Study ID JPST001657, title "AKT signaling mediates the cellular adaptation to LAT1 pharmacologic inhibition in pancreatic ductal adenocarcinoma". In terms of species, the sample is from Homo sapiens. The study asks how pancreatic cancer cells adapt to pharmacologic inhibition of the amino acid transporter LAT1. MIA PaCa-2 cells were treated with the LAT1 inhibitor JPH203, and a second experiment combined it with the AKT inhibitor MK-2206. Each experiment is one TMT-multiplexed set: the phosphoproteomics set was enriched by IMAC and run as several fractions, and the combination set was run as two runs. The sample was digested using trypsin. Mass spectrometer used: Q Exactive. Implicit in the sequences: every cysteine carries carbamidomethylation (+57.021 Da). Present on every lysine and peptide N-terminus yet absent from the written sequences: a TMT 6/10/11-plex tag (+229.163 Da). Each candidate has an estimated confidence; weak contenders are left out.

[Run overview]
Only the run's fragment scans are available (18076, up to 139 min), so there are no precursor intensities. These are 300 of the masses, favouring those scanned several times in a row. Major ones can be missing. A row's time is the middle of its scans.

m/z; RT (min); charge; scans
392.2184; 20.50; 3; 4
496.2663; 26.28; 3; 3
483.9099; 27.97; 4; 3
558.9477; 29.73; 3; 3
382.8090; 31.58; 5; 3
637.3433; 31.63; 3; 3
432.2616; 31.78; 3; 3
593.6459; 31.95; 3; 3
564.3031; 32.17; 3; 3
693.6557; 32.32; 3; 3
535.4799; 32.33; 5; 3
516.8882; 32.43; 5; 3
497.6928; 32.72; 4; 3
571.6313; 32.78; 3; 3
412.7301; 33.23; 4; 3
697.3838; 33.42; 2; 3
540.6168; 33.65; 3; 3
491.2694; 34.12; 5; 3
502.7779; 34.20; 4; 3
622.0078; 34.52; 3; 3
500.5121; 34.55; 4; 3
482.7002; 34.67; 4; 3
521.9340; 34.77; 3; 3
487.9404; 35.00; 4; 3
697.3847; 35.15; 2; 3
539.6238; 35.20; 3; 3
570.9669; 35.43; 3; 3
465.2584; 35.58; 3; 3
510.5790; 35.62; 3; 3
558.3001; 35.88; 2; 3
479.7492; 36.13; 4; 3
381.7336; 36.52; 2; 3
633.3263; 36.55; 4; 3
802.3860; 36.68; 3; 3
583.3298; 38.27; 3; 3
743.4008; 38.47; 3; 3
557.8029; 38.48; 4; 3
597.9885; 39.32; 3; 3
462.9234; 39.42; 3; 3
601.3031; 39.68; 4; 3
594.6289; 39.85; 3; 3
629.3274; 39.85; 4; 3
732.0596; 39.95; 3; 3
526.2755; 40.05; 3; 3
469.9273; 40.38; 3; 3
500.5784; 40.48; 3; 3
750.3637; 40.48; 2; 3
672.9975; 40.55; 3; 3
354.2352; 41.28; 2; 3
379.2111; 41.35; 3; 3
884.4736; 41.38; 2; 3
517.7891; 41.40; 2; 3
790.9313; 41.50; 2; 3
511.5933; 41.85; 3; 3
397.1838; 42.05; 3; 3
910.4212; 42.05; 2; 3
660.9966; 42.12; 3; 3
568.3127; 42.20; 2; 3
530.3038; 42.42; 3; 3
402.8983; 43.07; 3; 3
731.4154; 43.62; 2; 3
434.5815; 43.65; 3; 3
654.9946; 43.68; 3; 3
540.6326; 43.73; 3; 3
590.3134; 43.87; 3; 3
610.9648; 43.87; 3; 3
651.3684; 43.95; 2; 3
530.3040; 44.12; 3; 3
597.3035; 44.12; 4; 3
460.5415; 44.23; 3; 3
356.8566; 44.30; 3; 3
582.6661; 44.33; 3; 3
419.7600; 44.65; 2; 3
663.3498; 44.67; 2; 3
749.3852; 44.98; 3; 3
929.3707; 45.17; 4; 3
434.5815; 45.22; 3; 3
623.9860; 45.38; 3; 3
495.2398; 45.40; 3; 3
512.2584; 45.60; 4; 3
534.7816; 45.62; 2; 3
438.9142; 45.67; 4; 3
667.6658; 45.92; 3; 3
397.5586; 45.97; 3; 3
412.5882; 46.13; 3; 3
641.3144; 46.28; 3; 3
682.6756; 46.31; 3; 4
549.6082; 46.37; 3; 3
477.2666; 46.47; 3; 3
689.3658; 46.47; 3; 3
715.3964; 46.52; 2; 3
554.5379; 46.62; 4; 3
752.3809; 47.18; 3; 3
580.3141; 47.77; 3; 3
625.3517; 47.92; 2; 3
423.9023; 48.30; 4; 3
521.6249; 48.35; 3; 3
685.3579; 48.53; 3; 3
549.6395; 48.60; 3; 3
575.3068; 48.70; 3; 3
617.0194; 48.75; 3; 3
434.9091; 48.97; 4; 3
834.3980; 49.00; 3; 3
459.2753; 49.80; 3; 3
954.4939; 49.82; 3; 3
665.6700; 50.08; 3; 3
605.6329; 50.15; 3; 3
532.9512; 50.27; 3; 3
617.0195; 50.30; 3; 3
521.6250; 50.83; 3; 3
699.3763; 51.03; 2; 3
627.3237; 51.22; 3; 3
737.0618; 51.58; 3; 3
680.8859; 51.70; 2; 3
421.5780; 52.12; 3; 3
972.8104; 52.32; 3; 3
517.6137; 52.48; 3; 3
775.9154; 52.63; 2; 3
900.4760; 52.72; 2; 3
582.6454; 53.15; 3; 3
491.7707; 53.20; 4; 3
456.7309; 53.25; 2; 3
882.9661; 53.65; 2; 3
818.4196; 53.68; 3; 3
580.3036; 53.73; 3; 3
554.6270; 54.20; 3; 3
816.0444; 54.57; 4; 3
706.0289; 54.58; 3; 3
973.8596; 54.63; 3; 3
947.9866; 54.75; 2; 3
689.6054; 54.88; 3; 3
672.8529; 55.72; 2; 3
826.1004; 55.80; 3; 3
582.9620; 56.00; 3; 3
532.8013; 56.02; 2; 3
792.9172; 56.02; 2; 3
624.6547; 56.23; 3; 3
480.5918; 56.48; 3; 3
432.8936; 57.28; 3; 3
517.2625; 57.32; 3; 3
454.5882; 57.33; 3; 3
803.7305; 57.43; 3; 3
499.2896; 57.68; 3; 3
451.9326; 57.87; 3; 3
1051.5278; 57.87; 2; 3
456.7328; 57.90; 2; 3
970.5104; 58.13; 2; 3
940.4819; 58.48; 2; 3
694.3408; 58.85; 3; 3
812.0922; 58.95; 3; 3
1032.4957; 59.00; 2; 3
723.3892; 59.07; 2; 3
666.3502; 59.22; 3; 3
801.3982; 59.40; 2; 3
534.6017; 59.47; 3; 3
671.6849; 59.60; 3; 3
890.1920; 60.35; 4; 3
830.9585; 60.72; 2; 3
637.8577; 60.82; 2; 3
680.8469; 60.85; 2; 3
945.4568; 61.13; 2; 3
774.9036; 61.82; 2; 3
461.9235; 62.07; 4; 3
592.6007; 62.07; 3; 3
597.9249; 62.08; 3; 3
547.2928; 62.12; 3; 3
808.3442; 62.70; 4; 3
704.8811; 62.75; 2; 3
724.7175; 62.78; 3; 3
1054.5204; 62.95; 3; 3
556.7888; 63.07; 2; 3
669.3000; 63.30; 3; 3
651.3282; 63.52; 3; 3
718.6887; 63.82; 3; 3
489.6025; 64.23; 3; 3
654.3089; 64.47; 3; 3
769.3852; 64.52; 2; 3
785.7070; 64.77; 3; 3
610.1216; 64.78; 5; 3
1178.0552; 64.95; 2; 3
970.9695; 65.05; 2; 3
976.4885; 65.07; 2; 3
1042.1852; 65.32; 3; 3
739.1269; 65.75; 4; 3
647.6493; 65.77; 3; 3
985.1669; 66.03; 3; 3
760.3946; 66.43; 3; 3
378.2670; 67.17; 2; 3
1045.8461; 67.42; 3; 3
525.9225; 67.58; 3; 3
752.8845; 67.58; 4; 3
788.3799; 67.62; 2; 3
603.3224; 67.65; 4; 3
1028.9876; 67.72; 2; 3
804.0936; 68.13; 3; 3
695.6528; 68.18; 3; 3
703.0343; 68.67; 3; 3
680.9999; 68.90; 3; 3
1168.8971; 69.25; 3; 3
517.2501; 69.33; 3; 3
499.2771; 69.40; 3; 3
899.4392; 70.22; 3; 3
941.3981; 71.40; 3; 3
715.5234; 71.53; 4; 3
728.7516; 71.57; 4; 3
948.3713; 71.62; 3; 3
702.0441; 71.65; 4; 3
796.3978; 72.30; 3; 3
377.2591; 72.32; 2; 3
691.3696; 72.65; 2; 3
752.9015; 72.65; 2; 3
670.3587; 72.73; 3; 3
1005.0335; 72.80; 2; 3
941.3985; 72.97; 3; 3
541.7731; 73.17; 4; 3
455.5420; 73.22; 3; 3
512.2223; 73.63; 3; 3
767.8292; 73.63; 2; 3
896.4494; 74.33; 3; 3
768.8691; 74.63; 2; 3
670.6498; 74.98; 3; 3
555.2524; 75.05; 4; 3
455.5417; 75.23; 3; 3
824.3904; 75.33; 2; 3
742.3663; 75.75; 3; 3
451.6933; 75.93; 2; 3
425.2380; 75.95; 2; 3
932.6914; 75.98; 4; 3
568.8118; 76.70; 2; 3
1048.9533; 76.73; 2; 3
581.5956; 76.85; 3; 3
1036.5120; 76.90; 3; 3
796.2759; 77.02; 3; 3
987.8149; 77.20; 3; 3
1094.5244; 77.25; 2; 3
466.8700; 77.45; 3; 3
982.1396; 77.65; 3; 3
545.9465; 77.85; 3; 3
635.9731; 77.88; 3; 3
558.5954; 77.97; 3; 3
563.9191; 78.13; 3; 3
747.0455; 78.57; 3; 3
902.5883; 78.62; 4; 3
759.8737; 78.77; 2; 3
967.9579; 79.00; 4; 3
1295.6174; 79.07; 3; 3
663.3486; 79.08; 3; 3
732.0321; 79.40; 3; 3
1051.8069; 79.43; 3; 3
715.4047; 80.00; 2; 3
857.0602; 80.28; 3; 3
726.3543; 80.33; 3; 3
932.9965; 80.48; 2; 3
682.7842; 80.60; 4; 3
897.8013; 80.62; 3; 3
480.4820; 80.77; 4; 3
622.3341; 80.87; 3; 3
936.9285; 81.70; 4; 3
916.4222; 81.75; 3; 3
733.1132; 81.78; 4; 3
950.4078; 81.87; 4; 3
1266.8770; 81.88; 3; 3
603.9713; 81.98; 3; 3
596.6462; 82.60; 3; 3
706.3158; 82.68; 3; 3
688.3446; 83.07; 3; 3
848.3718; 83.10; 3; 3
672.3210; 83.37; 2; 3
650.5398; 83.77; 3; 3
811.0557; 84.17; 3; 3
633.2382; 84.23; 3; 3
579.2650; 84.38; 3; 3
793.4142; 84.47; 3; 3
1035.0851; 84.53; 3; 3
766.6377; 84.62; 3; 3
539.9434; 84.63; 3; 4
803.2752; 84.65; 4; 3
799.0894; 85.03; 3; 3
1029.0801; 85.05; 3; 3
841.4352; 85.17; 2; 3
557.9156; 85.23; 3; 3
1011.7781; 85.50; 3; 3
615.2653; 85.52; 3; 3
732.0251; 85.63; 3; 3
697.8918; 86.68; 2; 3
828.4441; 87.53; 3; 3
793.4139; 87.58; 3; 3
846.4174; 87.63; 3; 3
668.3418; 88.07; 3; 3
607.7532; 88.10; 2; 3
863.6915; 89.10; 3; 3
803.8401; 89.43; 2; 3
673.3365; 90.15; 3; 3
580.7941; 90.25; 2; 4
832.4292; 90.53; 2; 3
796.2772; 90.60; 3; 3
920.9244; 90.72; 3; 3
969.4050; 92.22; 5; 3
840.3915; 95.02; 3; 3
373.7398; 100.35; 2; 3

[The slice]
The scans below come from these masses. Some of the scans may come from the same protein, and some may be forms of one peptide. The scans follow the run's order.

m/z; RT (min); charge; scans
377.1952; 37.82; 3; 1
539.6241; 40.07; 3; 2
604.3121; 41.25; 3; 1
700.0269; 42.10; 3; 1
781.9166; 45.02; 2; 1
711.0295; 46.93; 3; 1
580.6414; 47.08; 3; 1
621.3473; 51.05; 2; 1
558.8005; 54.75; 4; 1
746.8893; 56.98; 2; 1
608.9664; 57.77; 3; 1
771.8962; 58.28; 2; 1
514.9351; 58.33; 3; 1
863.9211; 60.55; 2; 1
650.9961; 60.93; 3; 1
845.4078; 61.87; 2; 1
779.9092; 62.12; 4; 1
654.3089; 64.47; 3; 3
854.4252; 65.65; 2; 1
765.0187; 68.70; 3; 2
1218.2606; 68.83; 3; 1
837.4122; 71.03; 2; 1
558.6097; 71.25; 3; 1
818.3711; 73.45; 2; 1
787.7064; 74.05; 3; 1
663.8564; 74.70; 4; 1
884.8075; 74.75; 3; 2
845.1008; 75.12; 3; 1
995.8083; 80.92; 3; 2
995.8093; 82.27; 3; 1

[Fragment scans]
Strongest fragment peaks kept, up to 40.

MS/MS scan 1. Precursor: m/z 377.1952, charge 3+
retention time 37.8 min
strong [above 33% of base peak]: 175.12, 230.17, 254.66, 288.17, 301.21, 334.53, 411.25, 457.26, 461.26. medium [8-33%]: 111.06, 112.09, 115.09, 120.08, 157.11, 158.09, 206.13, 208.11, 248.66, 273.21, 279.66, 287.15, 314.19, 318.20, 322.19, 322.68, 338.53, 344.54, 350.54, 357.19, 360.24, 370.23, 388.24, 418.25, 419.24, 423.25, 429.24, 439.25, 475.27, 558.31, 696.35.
Peak identities: y1 +R = 175.12, y4^2+ +PFR = 288.17, b1 +A = 301.21, b2 +S = 388.24, y1-H2O = 157.11, y1-NH3 = 158.09, y2-NH3 = 314.19, y3-NH3 = 461.26, y4-NH3 = 558.31, y4-NH3^2+ = 279.66, y5-H3PO4^2+ = 322.68, b2-H2O = 370.23, b3-H3PO4 = 457.26, b6-H3PO4^2+ = 429.24, a1 = 273.21, a2 = 360.24, parent-H3PO4^3+ = 344.54, R-NH3 immonium = 112.09, F immonium = 120.08, whole tag = 230.17
Top hit: ASS(ph)PFRR - almost certain, 98%

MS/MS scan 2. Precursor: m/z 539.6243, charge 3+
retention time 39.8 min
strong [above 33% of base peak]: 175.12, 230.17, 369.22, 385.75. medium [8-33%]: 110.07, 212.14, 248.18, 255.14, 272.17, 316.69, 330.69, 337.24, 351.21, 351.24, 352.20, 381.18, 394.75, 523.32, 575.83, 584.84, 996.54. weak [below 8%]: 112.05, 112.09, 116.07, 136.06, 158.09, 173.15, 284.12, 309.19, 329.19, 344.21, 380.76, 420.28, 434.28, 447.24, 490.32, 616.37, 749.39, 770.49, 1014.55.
Peak identities: y1 +R = 175.12, y2 +P = 272.17, y3 +P = 369.22, y7 = 749.39, b1 +N = 344.21, b2^2+ +K = 351.24, y1-NH3 = 158.09, y2-NH3 = 255.14, y3-H2O = 351.21, y3-NH3 = 352.20, b3-H3PO4 = 770.49, b3-H3PO4^2+ = 385.75, b4-H3PO4^2+ = 434.28, b7-H3PO4^2+ = 575.83, internal PAD = 284.12, internal PPAD = 381.18, R-NH3 immonium = 112.09, whole tag = 230.17
Top hit: NKS(ph)PPADPPR - almost certain, 99%

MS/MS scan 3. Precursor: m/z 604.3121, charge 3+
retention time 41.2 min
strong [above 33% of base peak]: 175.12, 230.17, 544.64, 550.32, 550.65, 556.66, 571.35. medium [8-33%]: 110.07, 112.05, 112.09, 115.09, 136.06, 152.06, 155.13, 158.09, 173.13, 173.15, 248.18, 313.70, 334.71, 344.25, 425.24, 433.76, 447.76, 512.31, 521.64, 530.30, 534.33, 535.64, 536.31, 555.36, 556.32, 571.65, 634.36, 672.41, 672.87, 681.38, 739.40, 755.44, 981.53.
Peak identities: y1 +R = 175.12, y5 = 571.35, y6 +T = 672.41, y1-NH3 = 158.09, y7-CH4SO = 755.44, y9-CH4SO = 981.53, b3-H3PO4 = 512.31, b4-H3PO4^2+ = 334.71, b6-H3PO4^2+ = 447.76, parent-H3PO4^3+ = 571.65, R-NH3 immonium = 112.09, whole tag = 230.17
Top hit: RGS(ph)RPEM(ox)TPVSLR - highly likely, 95%

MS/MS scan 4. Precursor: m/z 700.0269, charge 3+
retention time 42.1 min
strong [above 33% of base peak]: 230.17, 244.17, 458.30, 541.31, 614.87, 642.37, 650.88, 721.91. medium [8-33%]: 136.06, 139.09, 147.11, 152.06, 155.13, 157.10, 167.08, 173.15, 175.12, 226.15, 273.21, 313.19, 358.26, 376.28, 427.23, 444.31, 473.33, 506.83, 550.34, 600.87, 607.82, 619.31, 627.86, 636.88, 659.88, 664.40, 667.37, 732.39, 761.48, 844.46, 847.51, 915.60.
Peak identities: none made
Top hit: unassigned

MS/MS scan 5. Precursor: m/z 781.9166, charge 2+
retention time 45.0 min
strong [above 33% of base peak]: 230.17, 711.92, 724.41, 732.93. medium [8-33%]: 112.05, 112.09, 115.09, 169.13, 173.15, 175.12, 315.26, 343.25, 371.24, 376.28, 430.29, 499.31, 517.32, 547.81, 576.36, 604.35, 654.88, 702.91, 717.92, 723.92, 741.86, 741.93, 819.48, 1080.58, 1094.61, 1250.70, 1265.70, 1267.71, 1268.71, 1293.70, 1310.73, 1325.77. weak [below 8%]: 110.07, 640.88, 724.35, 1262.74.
Peak identities: y1 +R = 175.12, y3 +PV = 371.24, b1 +L = 343.25, b2 +S = 430.29, b3 +S = 517.32, b4 +S = 604.35, b3-H2O = 499.31, b9-H3PO4 = 1094.61, b9-H3PO4^2+ = 547.81, a1 = 315.26, a4 = 576.36, parent-H3PO4^2+ = 732.93, R-NH3 immonium = 112.09, whole tag = 230.17
Top hit: LSSSPPRAS(ph)PVR - almost certain, 98%

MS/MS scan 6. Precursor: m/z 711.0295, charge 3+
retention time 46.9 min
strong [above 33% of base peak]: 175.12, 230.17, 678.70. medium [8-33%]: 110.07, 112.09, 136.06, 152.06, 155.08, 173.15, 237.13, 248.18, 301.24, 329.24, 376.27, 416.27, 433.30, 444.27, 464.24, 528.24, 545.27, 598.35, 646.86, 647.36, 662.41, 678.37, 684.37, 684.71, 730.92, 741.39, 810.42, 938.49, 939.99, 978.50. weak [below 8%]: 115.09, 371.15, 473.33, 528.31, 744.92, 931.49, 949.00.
Peak identities: y1 +R = 175.12, y5 = 545.27, y7 +PV = 741.39, b1 +V = 329.24, b2 +S = 416.27, b8^2+ = 528.31, y5-NH3 = 528.24, y8-H3PO4 = 810.42, y10-H3PO4 = 978.50, b11-H3PO4^2+ = 646.86, b13-H3PO4^2+ = 744.92, a1 = 301.24, parent-H3PO4^3+ = 678.37, internal PGSE = 371.15, R-NH3 immonium = 112.09, whole tag = 230.17, b11-H3PO4^2+ iso1 = 647.36, parent-H3PO4^3+ iso1 = 678.70
Top hit: VSPTTSPRPAS(ph)PVPGSER - highly likely, 90%

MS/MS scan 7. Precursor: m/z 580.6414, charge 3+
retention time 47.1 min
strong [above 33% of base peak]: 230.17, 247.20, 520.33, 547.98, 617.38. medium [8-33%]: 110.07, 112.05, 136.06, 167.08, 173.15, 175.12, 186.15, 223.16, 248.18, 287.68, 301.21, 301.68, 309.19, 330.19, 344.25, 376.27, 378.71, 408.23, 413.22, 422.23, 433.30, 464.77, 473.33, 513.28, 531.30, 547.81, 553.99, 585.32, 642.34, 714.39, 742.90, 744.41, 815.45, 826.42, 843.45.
Peak identities: y1 +K = 376.27, y2 +G = 433.30, y3 +S = 520.33, y4 +P = 617.38, y4^2+ = 309.19, b3^2+ +RSE = 301.68, b4^2+ +G = 330.19, b5^2+ +P = 378.71, b6 +S = 843.45, b6^2+ = 422.23, b3-NH3 = 585.32, b4-NH3 = 642.34, b6-NH3 = 826.42, b6-H2O^2+ = 413.22, b8-H3PO4^2+ = 513.28, a6 = 815.45, parent-H3PO4^3+ = 547.98, whole tag = 230.17
Top hit: RSEGPSLS(ph)PSGK - almost certain, 98%

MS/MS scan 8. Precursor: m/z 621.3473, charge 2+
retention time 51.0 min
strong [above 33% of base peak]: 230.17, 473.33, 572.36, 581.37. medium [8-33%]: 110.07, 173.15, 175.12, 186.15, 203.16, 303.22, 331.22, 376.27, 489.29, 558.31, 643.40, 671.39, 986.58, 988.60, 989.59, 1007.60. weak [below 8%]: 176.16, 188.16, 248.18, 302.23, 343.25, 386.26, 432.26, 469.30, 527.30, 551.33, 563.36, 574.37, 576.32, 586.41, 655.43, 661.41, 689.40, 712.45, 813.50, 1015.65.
Peak identities: y1 +K = 376.27, y2 +P = 473.33, y3 +L = 586.41, b1 +T = 331.22, b2 +T = 432.26, b3 +G = 489.29, y4-H3PO4 = 655.43, y5-H3PO4 = 712.45, y6-H3PO4 = 813.50, b4-H3PO4 = 558.31, b5-H3PO4 = 671.39, a1 = 303.22, parent-H3PO4^2+ = 572.36, whole tag = 230.17
Top hit: TTGS(ph)LPK - almost certain, 99%

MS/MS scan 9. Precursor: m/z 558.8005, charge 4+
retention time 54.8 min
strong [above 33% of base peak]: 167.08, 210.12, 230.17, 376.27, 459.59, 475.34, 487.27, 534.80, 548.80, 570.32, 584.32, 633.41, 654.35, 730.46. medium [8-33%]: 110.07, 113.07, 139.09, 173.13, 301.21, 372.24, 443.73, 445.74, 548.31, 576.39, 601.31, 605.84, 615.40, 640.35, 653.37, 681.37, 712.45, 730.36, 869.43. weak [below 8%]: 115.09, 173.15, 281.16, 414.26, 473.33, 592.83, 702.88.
Peak identities: y1 +K = 376.27, y2 +V = 475.34, y3 +T = 576.39, y4 +G = 633.41, y5 +P = 730.46, y6^2+ +P = 414.26, b1 +A = 301.21, b2 +A = 372.24, b3 +D = 487.27, b5 +GG = 601.31, b6 +E = 730.36, b7^2+ +R = 443.73, b9^2+ +PL = 548.80, b10^2+ +A = 584.32, y4-H2O = 615.40, y5-H2O = 712.45, b7-NH3 = 869.43, b12-H3PO4^2+ = 654.35, b13-H3PO4^2+ = 702.88, whole tag = 230.17
Top hit: AADGGERPLAAS(ph)PPGTVK - almost certain, 99%

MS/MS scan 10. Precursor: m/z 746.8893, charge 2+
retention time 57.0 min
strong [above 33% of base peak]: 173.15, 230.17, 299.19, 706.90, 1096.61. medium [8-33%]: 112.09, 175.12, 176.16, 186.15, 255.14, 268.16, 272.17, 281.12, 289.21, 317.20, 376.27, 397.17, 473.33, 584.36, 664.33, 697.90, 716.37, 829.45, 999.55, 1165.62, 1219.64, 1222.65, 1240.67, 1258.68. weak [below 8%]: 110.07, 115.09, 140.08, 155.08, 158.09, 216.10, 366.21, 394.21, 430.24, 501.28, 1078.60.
Peak identities: y1 +R = 175.12, y2 +P = 272.17, y4 +SA = 430.24, y5 +A = 501.28, y7 +SQ = 716.37, y8 +I = 829.45, y10 +GI = 999.55, y11 +P = 1096.61, b1 +S(ph) = 397.17, b4 +PGI = 664.33, y1-NH3 = 158.09, y2-NH3 = 255.14, y11-H2O = 1078.60, parent-H3PO4^2+ = 697.90, internal PGI = 268.16, R-NH3 immonium = 112.09, whole tag = 230.17
Top hit: S(ph)PGIISQASAPR - almost certain, 99%

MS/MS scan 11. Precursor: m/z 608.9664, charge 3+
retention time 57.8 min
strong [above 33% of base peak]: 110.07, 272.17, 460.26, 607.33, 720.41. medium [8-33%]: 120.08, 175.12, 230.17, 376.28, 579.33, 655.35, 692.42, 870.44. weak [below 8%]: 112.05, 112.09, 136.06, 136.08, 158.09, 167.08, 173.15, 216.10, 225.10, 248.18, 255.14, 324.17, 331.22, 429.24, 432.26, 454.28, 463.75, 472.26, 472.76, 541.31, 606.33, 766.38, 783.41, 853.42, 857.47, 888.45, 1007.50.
Peak identities: y1 +R = 175.12, y2 +P = 272.17, b1 +T = 331.22, b2 +E = 460.26, b3 +F = 607.33, b4 +L = 720.41, b5 +H = 857.47, b5^2+ = 429.24, b6^2+ +S = 472.76, y1-NH3 = 158.09, y2-NH3 = 255.14, y4-H3PO4 = 454.28, y5-H3PO4 = 541.31, y6-H3PO4 = 655.35, y7-H3PO4 = 783.41, y8-H3PO4 = 870.44, y9-H3PO4 = 1007.50, b6-H2O^2+ = 463.75, a2 = 432.26, a3 = 579.33, a4 = 692.42, internal SQ = 216.10, internal HS = 225.10, H immonium = 110.07, R-NH3 immonium = 112.09, F immonium = 120.08, whole tag = 230.17
Top hit: TEFLHSQNSLS(ph)PR - highly likely, 90%; alternatively TEFLHSQNS(ph)LSPR - less likely, 5%
Localization is not certain.

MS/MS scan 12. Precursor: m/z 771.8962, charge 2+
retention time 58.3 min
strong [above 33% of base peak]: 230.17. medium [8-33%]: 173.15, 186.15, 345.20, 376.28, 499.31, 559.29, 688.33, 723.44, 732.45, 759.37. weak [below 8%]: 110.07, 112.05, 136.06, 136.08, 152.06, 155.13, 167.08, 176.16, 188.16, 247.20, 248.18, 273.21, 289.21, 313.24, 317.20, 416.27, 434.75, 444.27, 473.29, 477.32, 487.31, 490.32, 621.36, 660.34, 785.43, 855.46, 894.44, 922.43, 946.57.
Peak identities: y1 +K = 376.28, y2 +N = 490.32, y3 +M = 621.36, y5 +AY = 855.46, b1 +D = 345.20, b2 +V = 444.27, b3 +D = 559.29, b4 +E = 688.33, b5 +A = 759.37, b6 +Y = 922.43, y2-NH3 = 473.29, a1 = 317.20, a2 = 416.27, a4 = 660.34, a6 = 894.44, Y immonium = 136.08, whole tag = 230.17
Top hit: DVDEAYMNK - almost certain, 99%

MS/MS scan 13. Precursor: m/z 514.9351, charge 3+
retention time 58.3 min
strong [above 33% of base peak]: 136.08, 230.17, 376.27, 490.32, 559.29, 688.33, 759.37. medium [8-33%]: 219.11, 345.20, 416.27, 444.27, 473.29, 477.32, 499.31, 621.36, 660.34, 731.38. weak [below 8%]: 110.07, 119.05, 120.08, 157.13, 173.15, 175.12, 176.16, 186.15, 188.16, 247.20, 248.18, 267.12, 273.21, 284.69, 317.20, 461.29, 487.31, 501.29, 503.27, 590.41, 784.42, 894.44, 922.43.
The same neutral mass as scan 12, at another charge and at about the same time. Recurring here: that scan's b2, b3, b4, b5, b6, y1, y2 and y3.
Peak identities: y1 +K = 376.27, y2 +N = 490.32, y3 +M = 621.36, y4 +Y = 784.42, b1 +D = 345.20, b2 +V = 444.27, b3 +D = 559.29, b4 +E = 688.33, b5 +A = 759.37, b6 +Y = 922.43, y2-NH3 = 473.29, a1 = 317.20, a2 = 416.27, a4 = 660.34, a5 = 731.38, a6 = 894.44, Y immonium = 136.08, whole tag = 230.17
Top hit: DVDEAYMNK - almost certain, 99%

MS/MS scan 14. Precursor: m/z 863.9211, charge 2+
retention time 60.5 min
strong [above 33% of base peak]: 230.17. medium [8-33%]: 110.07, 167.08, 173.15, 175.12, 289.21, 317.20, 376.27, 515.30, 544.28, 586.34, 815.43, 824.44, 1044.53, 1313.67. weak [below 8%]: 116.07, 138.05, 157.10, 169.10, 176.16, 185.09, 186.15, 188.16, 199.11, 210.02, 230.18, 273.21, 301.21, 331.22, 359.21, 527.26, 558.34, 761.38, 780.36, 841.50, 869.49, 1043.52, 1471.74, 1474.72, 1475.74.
Peak identities: y1 +R = 175.12, y5 = 544.28, b1 +S = 317.20, b3 +PT = 515.30, b4 +A = 586.34, b7 +PSV = 869.49, y5-NH3 = 527.26, y10-H3PO4 = 1043.52, a1 = 289.21, a4 = 558.34, a7 = 841.50, whole tag = 230.17
Top hit: SPTAPSVFS(ph)PTGNR - highly likely, 90%

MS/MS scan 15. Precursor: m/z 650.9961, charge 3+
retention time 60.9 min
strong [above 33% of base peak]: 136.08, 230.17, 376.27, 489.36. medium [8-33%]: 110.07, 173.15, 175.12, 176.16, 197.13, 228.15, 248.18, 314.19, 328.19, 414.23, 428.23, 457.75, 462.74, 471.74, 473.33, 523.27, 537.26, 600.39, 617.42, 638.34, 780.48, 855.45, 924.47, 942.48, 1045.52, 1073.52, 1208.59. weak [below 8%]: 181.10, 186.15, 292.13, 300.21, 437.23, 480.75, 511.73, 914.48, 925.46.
Peak identities: y1 +K = 376.27, y2 +I = 489.36, y3 +Q = 617.42, y4 +Y = 780.48, y3-NH3 = 600.39, b2-H3PO4^2+ = 228.15, b4-H3PO4^2+ = 328.19, b6-H3PO4 = 855.45, b6-H3PO4^2+ = 428.23, b7-H3PO4 = 942.48, b7-H3PO4^2+ = 471.74, b7-H2O^2+ = 511.73, b8-H3PO4 = 1073.52, b8-H3PO4^2+ = 537.26, internal YQ = 292.13, Y immonium = 136.08, whole tag = 230.17
Top hit: S(ph)RAEAESMYQIK - almost certain, 99%

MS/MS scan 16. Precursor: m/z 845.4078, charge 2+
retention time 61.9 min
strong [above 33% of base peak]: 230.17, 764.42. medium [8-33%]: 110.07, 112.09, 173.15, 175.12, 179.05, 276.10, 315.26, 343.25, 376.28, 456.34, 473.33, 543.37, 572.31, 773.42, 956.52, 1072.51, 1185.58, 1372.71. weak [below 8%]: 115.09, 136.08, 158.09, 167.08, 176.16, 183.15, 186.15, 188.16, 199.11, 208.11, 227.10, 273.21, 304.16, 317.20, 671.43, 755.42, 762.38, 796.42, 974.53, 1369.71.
Peak identities: y1 +R = 175.12, b1 +I = 343.25, b2 +L = 456.34, b3 +S = 543.37, b4 +Q = 671.43, b7 +STD = 974.53, y1-NH3 = 158.09, b7-H2O = 956.52, a1 = 315.26, parent-H3PO4^2+ = 796.42, R-NH3 immonium = 112.09, whole tag = 230.17
Top hit: ILSQSTDS(ph)LNM(ox)R - more likely than not, 70%; alternatively ILSQST(ph)DSLNM(ox)R - less likely, 15%; alternatively ILSQS(ph)TDSLNM(ox)R - less likely, 10%
Localization is not certain.

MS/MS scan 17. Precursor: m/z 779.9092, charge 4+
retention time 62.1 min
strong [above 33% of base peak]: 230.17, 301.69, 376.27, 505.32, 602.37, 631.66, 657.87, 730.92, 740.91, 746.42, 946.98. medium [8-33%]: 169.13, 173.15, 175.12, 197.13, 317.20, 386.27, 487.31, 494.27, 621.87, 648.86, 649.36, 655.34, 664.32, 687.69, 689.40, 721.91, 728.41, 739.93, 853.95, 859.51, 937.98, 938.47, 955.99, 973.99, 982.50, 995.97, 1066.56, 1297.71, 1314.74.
Peak identities: y1 +K = 376.27, y2 +E = 505.32, y3 +P = 602.37, y3^2+ = 301.69, y4 +S = 689.40, y5 +G = 746.42, y6 +L = 859.51, b1 +R = 386.27, b9 = 1314.74, b9^2+ = 657.87, b15^2+ = 995.97, b15^3+ = 664.32, y2-H2O = 487.31, y5-H2O = 728.41, b9-NH3 = 1297.71, b9-H2O^2+ = 648.86, b9-NH3^2+ = 649.36, b11-H3PO4^2+ = 740.91, b13-H3PO4^2+ = 853.95, b15-H3PO4^2+ = 946.98, b16-H3PO4^2+ = 982.50, internal PV-CO = 169.13, internal PV = 197.13, whole tag = 230.17
Top hit: RLEQTSVRDPS(ph)PEADAPVLGSPEK - almost certain, 98%

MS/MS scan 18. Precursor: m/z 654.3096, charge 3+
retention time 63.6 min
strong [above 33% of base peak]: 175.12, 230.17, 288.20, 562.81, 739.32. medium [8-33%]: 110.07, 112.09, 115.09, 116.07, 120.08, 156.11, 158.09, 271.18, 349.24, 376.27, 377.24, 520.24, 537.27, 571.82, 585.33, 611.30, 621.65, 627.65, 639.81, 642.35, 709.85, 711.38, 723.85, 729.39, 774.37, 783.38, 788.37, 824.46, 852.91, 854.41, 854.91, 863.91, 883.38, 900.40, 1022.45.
Peak identities: y1 +R = 175.12, y2 +L = 288.20, y5 +PAE = 585.33, y6 +G = 642.35, y7 +S = 729.39, b1 +F = 377.24, b2 +C = 537.27, b4 +SN(deam) = 739.32, y1-NH3 = 158.09, y2-NH3 = 271.18, y7-H2O = 711.38, y8-H2O = 824.46, y11-H3PO4^2+ = 562.81, b9-H3PO4^2+ = 611.30, b10-H3PO4^2+ = 639.81, b12-H3PO4^2+ = 723.85, b13-H3PO4^2+ = 788.37, a1 = 349.24, parent-H3PO4^3+ = 621.65, R-NH3 immonium = 112.09, F immonium = 120.08, whole tag = 230.17
Top hit: FCSN(deam)S(ph)GRLSGPAELR - highly likely, 90%

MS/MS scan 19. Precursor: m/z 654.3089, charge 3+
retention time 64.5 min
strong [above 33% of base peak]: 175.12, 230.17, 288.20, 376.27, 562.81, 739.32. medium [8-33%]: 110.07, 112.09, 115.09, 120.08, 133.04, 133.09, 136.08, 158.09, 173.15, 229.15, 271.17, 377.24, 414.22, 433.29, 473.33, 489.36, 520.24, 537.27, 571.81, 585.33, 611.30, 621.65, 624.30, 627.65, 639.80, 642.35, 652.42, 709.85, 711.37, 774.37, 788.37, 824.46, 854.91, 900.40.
Peak identities: y1 +R = 175.12, y2 +L = 288.20, y5 +PAE = 585.33, y6 +G = 642.35, b1 +F = 377.24, b2 +C = 537.27, b3 +S = 624.30, y1-NH3 = 158.09, y2-NH3 = 271.17, y7-H3PO4 = 711.37, y8-H3PO4 = 824.46, y11-H3PO4^2+ = 562.81, R-NH3 immonium = 112.09, F immonium = 120.08, C(cam) immonium = 133.04, whole tag = 230.17
Top hit: FCSNSGRLS(ph)GPAELR as its M+1 isotope - about even, 60%; alternatively FCS(ph)N(deam)SGRLSGPAELR - less likely, 20%

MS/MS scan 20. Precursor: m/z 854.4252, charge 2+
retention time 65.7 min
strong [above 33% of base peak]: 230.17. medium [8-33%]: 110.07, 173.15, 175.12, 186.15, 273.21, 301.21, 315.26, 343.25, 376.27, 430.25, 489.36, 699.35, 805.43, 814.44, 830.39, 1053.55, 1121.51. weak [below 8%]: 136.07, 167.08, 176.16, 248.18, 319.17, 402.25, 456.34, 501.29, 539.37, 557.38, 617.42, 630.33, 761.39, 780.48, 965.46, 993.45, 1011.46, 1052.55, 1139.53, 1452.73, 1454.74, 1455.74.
Relative to scan 15, the neutral mass is about 243.13 Da lighter. Recurring here: that scan's y1, y2, y3 and y4.
Peak identities: y1 +K = 376.27, y2 +I = 489.36, y3 +Q = 617.42, y4 +Y = 780.48, b1 +A = 301.21, b2 +E = 430.25, b3 +A = 501.29, b4 +E = 630.33, b5-H3PO4 = 699.35, b6-H3PO4 = 830.39, b7-H3PO4 = 993.45, b8-H3PO4 = 1121.51, a1 = 273.21, a2 = 402.25, parent-H3PO4^2+ = 805.43, Y immonium = 136.07, whole tag = 230.17
Top hit: AEAES(ph)MYQIK - almost certain, 99%

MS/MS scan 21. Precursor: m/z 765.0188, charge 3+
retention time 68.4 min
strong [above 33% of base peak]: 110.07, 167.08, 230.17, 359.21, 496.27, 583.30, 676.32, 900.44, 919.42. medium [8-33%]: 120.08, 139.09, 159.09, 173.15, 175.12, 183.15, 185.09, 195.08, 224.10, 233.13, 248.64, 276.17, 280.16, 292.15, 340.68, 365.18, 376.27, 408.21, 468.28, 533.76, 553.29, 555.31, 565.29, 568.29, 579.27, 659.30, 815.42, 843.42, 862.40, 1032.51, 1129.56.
Peak identities: y1 +R = 175.12, y2 +T = 276.17, y5 +SSE = 579.27, y6 +P = 676.32, y7 +W = 862.40, y8 +G = 919.42, y9 +L = 1032.51, y10 +P = 1129.56, y10^2+ = 565.29, b1 +E = 359.21, b2 +H = 496.27, b2^2+ = 248.64, b3 +S = 583.30, b3^2+ = 292.15, b4^2+ +P = 340.68, b5 +Y = 843.42, b6 +G = 900.44, y6-NH3 = 659.30, b8-H3PO4^2+ = 533.76, a2 = 468.28, a3 = 555.31, a5 = 815.42, internal SP-H2O = 167.08, internal SP = 185.09, H immonium = 110.07, W immonium = 159.09, whole tag = 230.17
Top hit: EHSPYGPS(ph)PLGWPSSETR - almost certain, 99%

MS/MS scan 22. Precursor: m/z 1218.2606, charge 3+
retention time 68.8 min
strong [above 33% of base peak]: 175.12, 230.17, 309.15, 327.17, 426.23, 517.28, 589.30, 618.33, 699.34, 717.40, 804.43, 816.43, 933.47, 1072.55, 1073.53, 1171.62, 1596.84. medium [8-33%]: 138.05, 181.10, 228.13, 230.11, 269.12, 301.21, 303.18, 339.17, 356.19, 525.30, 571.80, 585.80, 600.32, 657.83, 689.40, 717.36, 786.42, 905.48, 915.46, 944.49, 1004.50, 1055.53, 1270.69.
Peak identities: y1 +R = 175.12, y2 +Q = 303.18, y5 +GTQ = 589.30, y6 +Q = 717.36, y7 +V = 816.43, y8 +Q = 944.49, y9 +Q = 1072.55, y10 +V = 1171.62, y11 +V = 1270.69, y14 +PTQ = 1596.84, b1 +A = 301.21, b3 +SE = 517.28, b4 +T = 618.33, b5 +V = 717.40, b6 +S = 804.43, b7 +E = 933.47, b8 +A = 1004.50, y9-NH3 = 1055.53, b4-H2O = 600.32, b6-H2O = 786.42, b7-H2O = 915.46, b9-H3PO4 = 1073.53, a5 = 689.40, a7 = 905.48, internal QV = 228.13, internal QT = 230.11, internal PTQ-H2O = 309.15, internal PTQ = 327.17, internal VQQ = 356.19, internal VPTQ = 426.23, internal PTQVV = 525.30, whole tag = 230.17
Top hit: ASETVSEAS(ph)PGSTASQTGVPTQVVQQVQGTQQR - almost certain, 98%

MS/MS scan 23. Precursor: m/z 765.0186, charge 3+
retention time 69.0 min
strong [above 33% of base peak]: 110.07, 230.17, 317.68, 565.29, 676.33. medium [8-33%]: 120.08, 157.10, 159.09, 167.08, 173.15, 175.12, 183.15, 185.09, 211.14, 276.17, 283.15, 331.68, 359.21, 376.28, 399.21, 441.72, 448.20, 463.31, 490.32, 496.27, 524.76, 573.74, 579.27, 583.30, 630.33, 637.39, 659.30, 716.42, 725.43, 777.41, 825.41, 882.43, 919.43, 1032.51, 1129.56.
Same precursor as scan 21. A modification may sit on another residue here, which would move the fragments between the two sites. Shared peaks include scan 21's b2, y1, y2, y5, y6, y8, y9 and y10.
Peak identities: y1 +R = 175.12, y2 +T = 276.17, y5 +SSE = 579.27, y6 +P = 676.33, y8 +GW = 919.43, y9 +L = 1032.51, y10 +P = 1129.56, b1 +E = 359.21, b2 +H = 496.27, y6-NH3 = 659.30, b3-H3PO4^2+ = 283.15, b4-H3PO4^2+ = 331.68, b5-H3PO4 = 825.41, b6-H3PO4 = 882.43, b6-H3PO4^2+ = 441.72, b8-H2O^2+ = 573.74, internal PS-CO = 157.10, internal PS-H2O = 167.08, internal PL-CO = 183.15, internal PS = 185.09, internal PL = 211.14, H immonium = 110.07, W immonium = 159.09, whole tag = 230.17
Top hit: EHS(ph)PYGPSPLGWPSSETR - almost certain, 98%

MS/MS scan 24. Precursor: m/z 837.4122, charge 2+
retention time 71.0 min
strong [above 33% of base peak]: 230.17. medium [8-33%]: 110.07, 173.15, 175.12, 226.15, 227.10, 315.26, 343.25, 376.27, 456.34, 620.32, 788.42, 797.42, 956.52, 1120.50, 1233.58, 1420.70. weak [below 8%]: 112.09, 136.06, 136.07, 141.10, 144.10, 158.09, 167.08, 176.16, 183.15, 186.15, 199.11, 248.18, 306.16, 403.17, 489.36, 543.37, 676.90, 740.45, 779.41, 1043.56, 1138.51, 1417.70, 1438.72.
Peak identities: y1 +R = 175.12, y2 +M = 306.16, y5 +SLN = 620.32, b1 +I = 343.25, b2 +L = 456.34, b3 +S = 543.37, y1-NH3 = 158.09, y3-NH3 = 403.17, y10-H3PO4 = 1120.50, y11-H3PO4 = 1233.58, b5-H3PO4 = 740.45, b7-H3PO4 = 956.52, b8-H3PO4 = 1043.56, a1 = 315.26, parent-H3PO4^2+ = 788.42, R-NH3 immonium = 112.09, whole tag = 230.17
Top hit: ILSQS(ph)TDSLNMR - more likely than not, 75%; alternatively ILSQST(ph)DSLNMR - less likely, 20%
Localization is not certain.

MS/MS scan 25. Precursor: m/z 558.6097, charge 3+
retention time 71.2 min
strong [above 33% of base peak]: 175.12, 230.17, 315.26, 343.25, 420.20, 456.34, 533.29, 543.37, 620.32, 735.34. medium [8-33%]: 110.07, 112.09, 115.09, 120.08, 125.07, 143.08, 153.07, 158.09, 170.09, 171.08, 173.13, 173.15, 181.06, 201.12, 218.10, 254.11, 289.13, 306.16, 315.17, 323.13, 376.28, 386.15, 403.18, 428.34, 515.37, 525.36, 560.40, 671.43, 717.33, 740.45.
Peak identities: y1 +R = 175.12, y2 +M = 306.16, y3 +N = 420.20, y4 +L = 533.29, y5 +S = 620.32, y6 +D = 735.34, b1 +I = 343.25, b2 +L = 456.34, b3 +S = 543.37, b4 +Q = 671.43, y1-NH3 = 158.09, y2-NH3 = 289.13, y3-NH3 = 403.18, y6-H2O = 717.33, b3-H2O = 525.36, b5-H3PO4 = 740.45, a1 = 315.26, a2 = 428.34, a3 = 515.37, internal LS-CO = 173.13, internal LS = 201.12, internal SLN = 315.17, R-NH3 immonium = 112.09, whole tag = 230.17
Top hit: ILSQS(ph)TDSLNMR - more likely than not, 80%; alternatively ILSQST(ph)DSLNMR - less likely, 20%
Localization is not certain.

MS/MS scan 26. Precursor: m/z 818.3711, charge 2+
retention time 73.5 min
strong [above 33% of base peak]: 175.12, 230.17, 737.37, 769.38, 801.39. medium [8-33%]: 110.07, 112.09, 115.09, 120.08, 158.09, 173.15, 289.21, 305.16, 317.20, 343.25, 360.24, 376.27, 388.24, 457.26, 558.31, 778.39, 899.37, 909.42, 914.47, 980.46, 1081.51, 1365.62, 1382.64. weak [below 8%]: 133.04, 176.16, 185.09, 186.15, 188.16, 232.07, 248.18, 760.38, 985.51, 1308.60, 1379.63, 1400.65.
Peak identities: y1 +R = 175.12, y6 = 737.37, y8 +GD = 909.42, y9 +A = 980.46, y10 +T = 1081.51, b1 +S = 317.20, b2 +A = 388.24, b7 = 899.37, y1-NH3 = 158.09, y2-NH3 = 305.16, b3-H3PO4 = 457.26, b4-H3PO4 = 558.31, b7-H3PO4 = 801.39, b8-H3PO4 = 914.47, b9-H3PO4 = 985.51, a1 = 289.21, a2 = 360.24, parent-H3PO4^2+ = 769.38, internal AC = 232.07, R-NH3 immonium = 112.09, F immonium = 120.08, C(cam) immonium = 133.04, whole tag = 230.17
Top hit: SAS(ph)TAGDIACAFR - almost certain, 98%

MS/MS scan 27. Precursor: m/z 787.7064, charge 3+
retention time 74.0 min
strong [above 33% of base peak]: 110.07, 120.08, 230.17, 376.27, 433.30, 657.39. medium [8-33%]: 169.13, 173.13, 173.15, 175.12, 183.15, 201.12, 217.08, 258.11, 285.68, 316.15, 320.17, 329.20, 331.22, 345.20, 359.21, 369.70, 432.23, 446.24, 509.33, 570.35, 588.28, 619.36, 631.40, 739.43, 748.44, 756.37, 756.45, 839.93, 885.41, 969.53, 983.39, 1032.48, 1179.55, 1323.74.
Peak identities: y1 +K = 376.27, y2 +G = 433.30, y3 +H = 570.35, y3^2+ = 285.68, y4 +S = 657.39, y4^2+ = 329.20, y5 +V = 756.45, b1 +E = 359.21, b2 +S = 446.24, b7 = 983.39, y5-NH3 = 739.43, b6-H3PO4 = 756.37, b7-H3PO4 = 885.41, b8-H3PO4 = 1032.48, b9-H3PO4 = 1179.55, a1 = 331.22, internal SE = 217.08, internal QE = 258.11, H immonium = 110.07, F immonium = 120.08, whole tag = 230.17
Top hit: ESPGS(ph)SEFFQEAVSHGK - about even, 50%; alternatively ESPGSS(ph)EFFQEAVSHGK - less likely, 35%
Localization is not certain.

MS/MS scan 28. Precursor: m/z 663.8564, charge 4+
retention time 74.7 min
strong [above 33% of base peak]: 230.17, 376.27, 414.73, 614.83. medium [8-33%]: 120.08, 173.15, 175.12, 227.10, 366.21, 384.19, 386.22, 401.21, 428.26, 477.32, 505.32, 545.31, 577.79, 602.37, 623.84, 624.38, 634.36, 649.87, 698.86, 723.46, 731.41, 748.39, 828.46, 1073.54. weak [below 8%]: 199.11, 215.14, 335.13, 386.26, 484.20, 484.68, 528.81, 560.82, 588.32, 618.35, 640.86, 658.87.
Peak identities: y1 +K = 376.27, y2 +E = 505.32, y3 +E = 634.36, y4 +P = 731.41, y4^2+ = 366.21, y5 +P = 828.46, y5^2+ = 414.73, b2 +SS(ph) = 484.20, b6^2+ = 577.79, b8^2+ +IE = 698.86, b9^2+ +V = 748.39, b2-H3PO4 = 386.22, b6-H3PO4^2+ = 528.81, b8-H3PO4^2+ = 649.87, whole tag = 230.17
Top hit: SS(ph)PKSEIEVISEPPEEK - more likely than not, 70%; alternatively S(ph)SPKSEIEVISEPPEEK - less likely, 25%
Localization is not certain.

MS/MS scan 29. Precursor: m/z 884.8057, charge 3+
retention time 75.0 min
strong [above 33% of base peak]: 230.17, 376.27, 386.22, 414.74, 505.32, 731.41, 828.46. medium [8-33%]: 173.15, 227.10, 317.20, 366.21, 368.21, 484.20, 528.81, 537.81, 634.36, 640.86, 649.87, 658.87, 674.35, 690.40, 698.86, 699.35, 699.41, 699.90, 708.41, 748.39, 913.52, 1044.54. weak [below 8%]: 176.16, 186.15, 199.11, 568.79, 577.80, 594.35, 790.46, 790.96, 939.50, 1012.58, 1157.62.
Peak identities: y1 +K = 376.27, y2 +E = 505.32, y3 +E = 634.36, y4 +P = 731.41, y4^2+ = 366.21, y5 +P = 828.46, y5^2+ = 414.74, y7 +SE = 1044.54, y8 +I = 1157.62, b1 +S = 317.20, b2 +S(ph) = 484.20, b6^2+ = 577.80, b8^2+ +IE = 698.86, b9^2+ +V = 748.39, y6-H2O = 939.50, b2-H3PO4 = 386.22, b6-H3PO4^2+ = 528.81, b6-H2O^2+ = 568.79, b8-H3PO4^2+ = 649.87, internal EP-CO = 199.11, internal EP = 227.10, internal PKSEIE = 913.52, whole tag = 230.17
Top hit: SS(ph)PKSEIEVISEPPEEK - highly likely, 95%

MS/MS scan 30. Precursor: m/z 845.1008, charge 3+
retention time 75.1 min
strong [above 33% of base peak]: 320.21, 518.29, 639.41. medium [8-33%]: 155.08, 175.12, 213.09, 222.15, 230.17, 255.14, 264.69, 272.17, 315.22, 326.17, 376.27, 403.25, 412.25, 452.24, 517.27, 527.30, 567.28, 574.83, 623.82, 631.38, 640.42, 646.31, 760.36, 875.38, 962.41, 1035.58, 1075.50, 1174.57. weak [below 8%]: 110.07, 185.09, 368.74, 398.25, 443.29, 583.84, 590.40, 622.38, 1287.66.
Peak identities: y1 +R = 175.12, y2 +P = 272.17, y5 +ASS = 517.27, y6 +E = 646.31, y7 +N = 760.36, y8 +D = 875.38, y9 +S = 962.41, y10 +L = 1075.50, y11 +V = 1174.57, y12 +I = 1287.66, b2 +GR = 443.29, b2^2+ = 222.15, b8^2+ = 567.28, b9^2+ +I = 623.82, y2-NH3 = 255.14, b4-H3PO4 = 639.41, b4-H3PO4^2+ = 320.21, b5-H3PO4^2+ = 368.74, b6-H3PO4^2+ = 412.25, b6-H2O^2+ = 452.24, b8-H3PO4 = 1035.58, b8-H3PO4^2+ = 518.29, b9-H3PO4^2+ = 574.83, b10-H3PO4^2+ = 631.38, internal PS = 185.09, internal PD = 213.09, internal PDI = 326.17, whole tag = 230.17
Top hit: GRLT(ph)PSPDIIVLSDNEASSPR - almost certain, 99%

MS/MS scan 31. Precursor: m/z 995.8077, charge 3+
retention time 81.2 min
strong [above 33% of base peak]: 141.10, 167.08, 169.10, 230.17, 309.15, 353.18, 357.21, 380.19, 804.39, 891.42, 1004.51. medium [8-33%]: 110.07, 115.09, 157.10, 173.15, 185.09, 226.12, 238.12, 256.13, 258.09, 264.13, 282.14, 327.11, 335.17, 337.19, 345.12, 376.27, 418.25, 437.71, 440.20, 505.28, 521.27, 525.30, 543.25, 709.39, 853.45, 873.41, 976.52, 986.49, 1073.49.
Peak identities: y4 = 357.21, y6 +PA = 525.30, y8 +PS = 709.39, b2 +ST = 418.25, b3 +S = 505.28, b6 +PSD = 804.39, b7 +S = 891.42, b8 +L = 1004.51, b7-H2O = 873.41, b8-H2O = 986.49, a8 = 976.52, internal PAG = 226.12, internal SPA-H2O = 238.12, internal SPA = 256.13, internal PSP-H2O = 264.13, internal PSP = 282.14, internal PCS-H2O = 327.11, internal PAPA = 337.19, internal PCS = 345.12, internal SPAP = 353.18, internal PAPSPA = 521.27, whole tag = 230.17
Top hit: STSPSDSLPCSLAGSPAPS(ph)PAPSPAPAGL - about even, 55%; alternatively STSPSDSLPCSLAGS(ph)PAPSPAPSPAPAGL - less likely, 20%; alternatively STSPSDSLPCS(ph)LAGSPAPSPAPSPAPAGL - less likely, 5%
Localization is not certain.

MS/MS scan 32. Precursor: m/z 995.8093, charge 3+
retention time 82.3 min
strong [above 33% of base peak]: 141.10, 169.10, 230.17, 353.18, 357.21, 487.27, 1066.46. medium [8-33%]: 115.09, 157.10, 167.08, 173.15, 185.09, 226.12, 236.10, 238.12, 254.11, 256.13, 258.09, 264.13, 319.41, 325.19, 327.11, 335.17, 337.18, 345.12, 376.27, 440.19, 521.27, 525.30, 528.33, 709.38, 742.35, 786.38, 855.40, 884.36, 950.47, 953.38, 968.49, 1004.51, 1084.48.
Peak identities: y4 = 357.21, y6 +PA = 525.30, y8 +PS = 709.38, b6 = 884.36, b8 +SL = 1084.48, b3-H3PO4 = 487.27, b6-H3PO4 = 786.38, b7-H2O = 953.38, b8-H2O = 1066.46, internal PAG = 226.12, internal SPA-H2O = 238.12, internal SPA = 256.13, internal PCS-H2O = 327.11, internal PAPA = 337.18, internal PCS = 345.12, internal SPAP = 353.18, internal PAPSPA = 521.27, whole tag = 230.17
Top hit: STS(ph)PSDSLPCSLAGSPAPSPAPSPAPAGL - about even, 45%; alternatively ST(ph)SPSDSLPCSLAGSPAPSPAPSPAPAGL - less likely, 5%
Localization is not certain.

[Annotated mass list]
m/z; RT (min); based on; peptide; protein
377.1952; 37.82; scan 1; ASS(ph)PFRR; NOLC1
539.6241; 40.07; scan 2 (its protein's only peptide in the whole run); NKS(ph)PPADPPR; BUB1B (rests on one peptide)
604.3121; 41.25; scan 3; RGS(ph)RPEM(ox)TPVSLR; GAS2L1
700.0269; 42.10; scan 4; unassigned; -
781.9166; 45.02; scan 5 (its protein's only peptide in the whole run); LSSSPPRAS(ph)PVR; USP20 (rests on one peptide)
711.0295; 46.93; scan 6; VSPTTSPRPAS(ph)PVPGSER; GAS2L1
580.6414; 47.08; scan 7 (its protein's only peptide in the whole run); RSEGPSLS(ph)PSGK; C17orf100 (rests on one peptide)
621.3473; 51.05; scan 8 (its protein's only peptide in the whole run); TTGS(ph)LPK; DNTTIP2 (rests on one peptide)
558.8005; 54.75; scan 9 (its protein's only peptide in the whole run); AADGGERPLAAS(ph)PPGTVK; WIZ (rests on one peptide)
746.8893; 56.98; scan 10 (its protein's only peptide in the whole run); S(ph)PGIISQASAPR; DMTN (rests on one peptide)
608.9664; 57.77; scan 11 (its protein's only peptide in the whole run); TEFLHSQNSLS(ph)PR (site uncertain); SIPA1 (rests on one peptide)
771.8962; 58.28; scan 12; DVDEAYMNK; KRT8 (or a close relative)
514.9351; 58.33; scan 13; DVDEAYMNK; KRT8 (or a close relative)
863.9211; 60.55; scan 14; SPTAPSVFS(ph)PTGNR; NELFA
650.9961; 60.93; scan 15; S(ph)RAEAESMYQIK; KRT8 (or a close relative)
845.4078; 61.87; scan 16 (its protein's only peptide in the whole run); ILSQSTDS(ph)LNM(ox)R (site uncertain); ARHGEF2 (rests on one peptide)
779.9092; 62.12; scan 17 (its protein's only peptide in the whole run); RLEQTSVRDPS(ph)PEADAPVLGSPEK; CASC3 (rests on one peptide)
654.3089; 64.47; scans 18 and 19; FCSN(deam)S(ph)GRLSGPAELR; MIA2
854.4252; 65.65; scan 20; AEAES(ph)MYQIK; KRT8 (or a close relative)
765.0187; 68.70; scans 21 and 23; EHSPYGPS(ph)PLGWPSSETR; MIA2
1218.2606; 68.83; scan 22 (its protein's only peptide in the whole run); ASETVSEAS(ph)PGSTASQTGVPTQVVQQVQGTQQR; RFX1 (rests on one peptide)
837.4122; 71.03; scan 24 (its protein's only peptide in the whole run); ILSQS(ph)TDSLNMR (site uncertain); ARHGEF2 (rests on one peptide)
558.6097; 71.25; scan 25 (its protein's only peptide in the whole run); ILSQS(ph)TDSLNMR (site uncertain); ARHGEF2 (rests on one peptide)
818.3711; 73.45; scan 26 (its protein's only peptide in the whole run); SAS(ph)TAGDIACAFR; SRGAP2 (rests on one peptide)
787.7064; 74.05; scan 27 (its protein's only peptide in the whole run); ESPGS(ph)SEFFQEAVSHGK (site uncertain); MIER1 (rests on one peptide)
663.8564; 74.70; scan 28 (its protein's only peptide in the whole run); SS(ph)PKSEIEVISEPPEEK (site uncertain); SRGAP2 (rests on one peptide)
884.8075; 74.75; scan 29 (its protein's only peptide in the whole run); SS(ph)PKSEIEVISEPPEEK; SRGAP2 (rests on one peptide)
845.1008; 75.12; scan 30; GRLT(ph)PSPDIIVLSDNEASSPR; GATAD2B
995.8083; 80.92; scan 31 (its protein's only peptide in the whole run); STSPSDSLPCSLAGSPAPS(ph)PAPSPAPAGL (site uncertain); KLF16 (rests on one peptide)
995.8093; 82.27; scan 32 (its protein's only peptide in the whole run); STS(ph)PSDSLPCSLAGSPAPSPAPSPAPAGL (only a guess); KLF16, if the peptide is right (rests on one peptide)

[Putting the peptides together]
- Scans 3 and 6: 2 peptides of GAS2-like protein 1 (GAS2L1, Q99501). These scans cover residues 296-326 of its 681 residues.
- Scans 12, 13, 15 and 20: 3 peptides of Keratin, type II cytoskeletal 8 (KRT8, P05787). These scans cover residues 199-207 and 274-285 of its 483 residues.
- Scans 18, 19, 21 and 23: 2 peptides of Melanoma inhibitory activity protein 2 (MIA2, Q96PC5). These scans cover residues 1123-1140 and 1235-1249 of its 1412 residues.
- Scans 26, 28 and 29: 2 peptides of SLIT-ROBO Rho GTPase-activating protein 2 (SRGAP2, O75044). These scans cover residues 795-811 and 1011-1023 of its 1071 residues.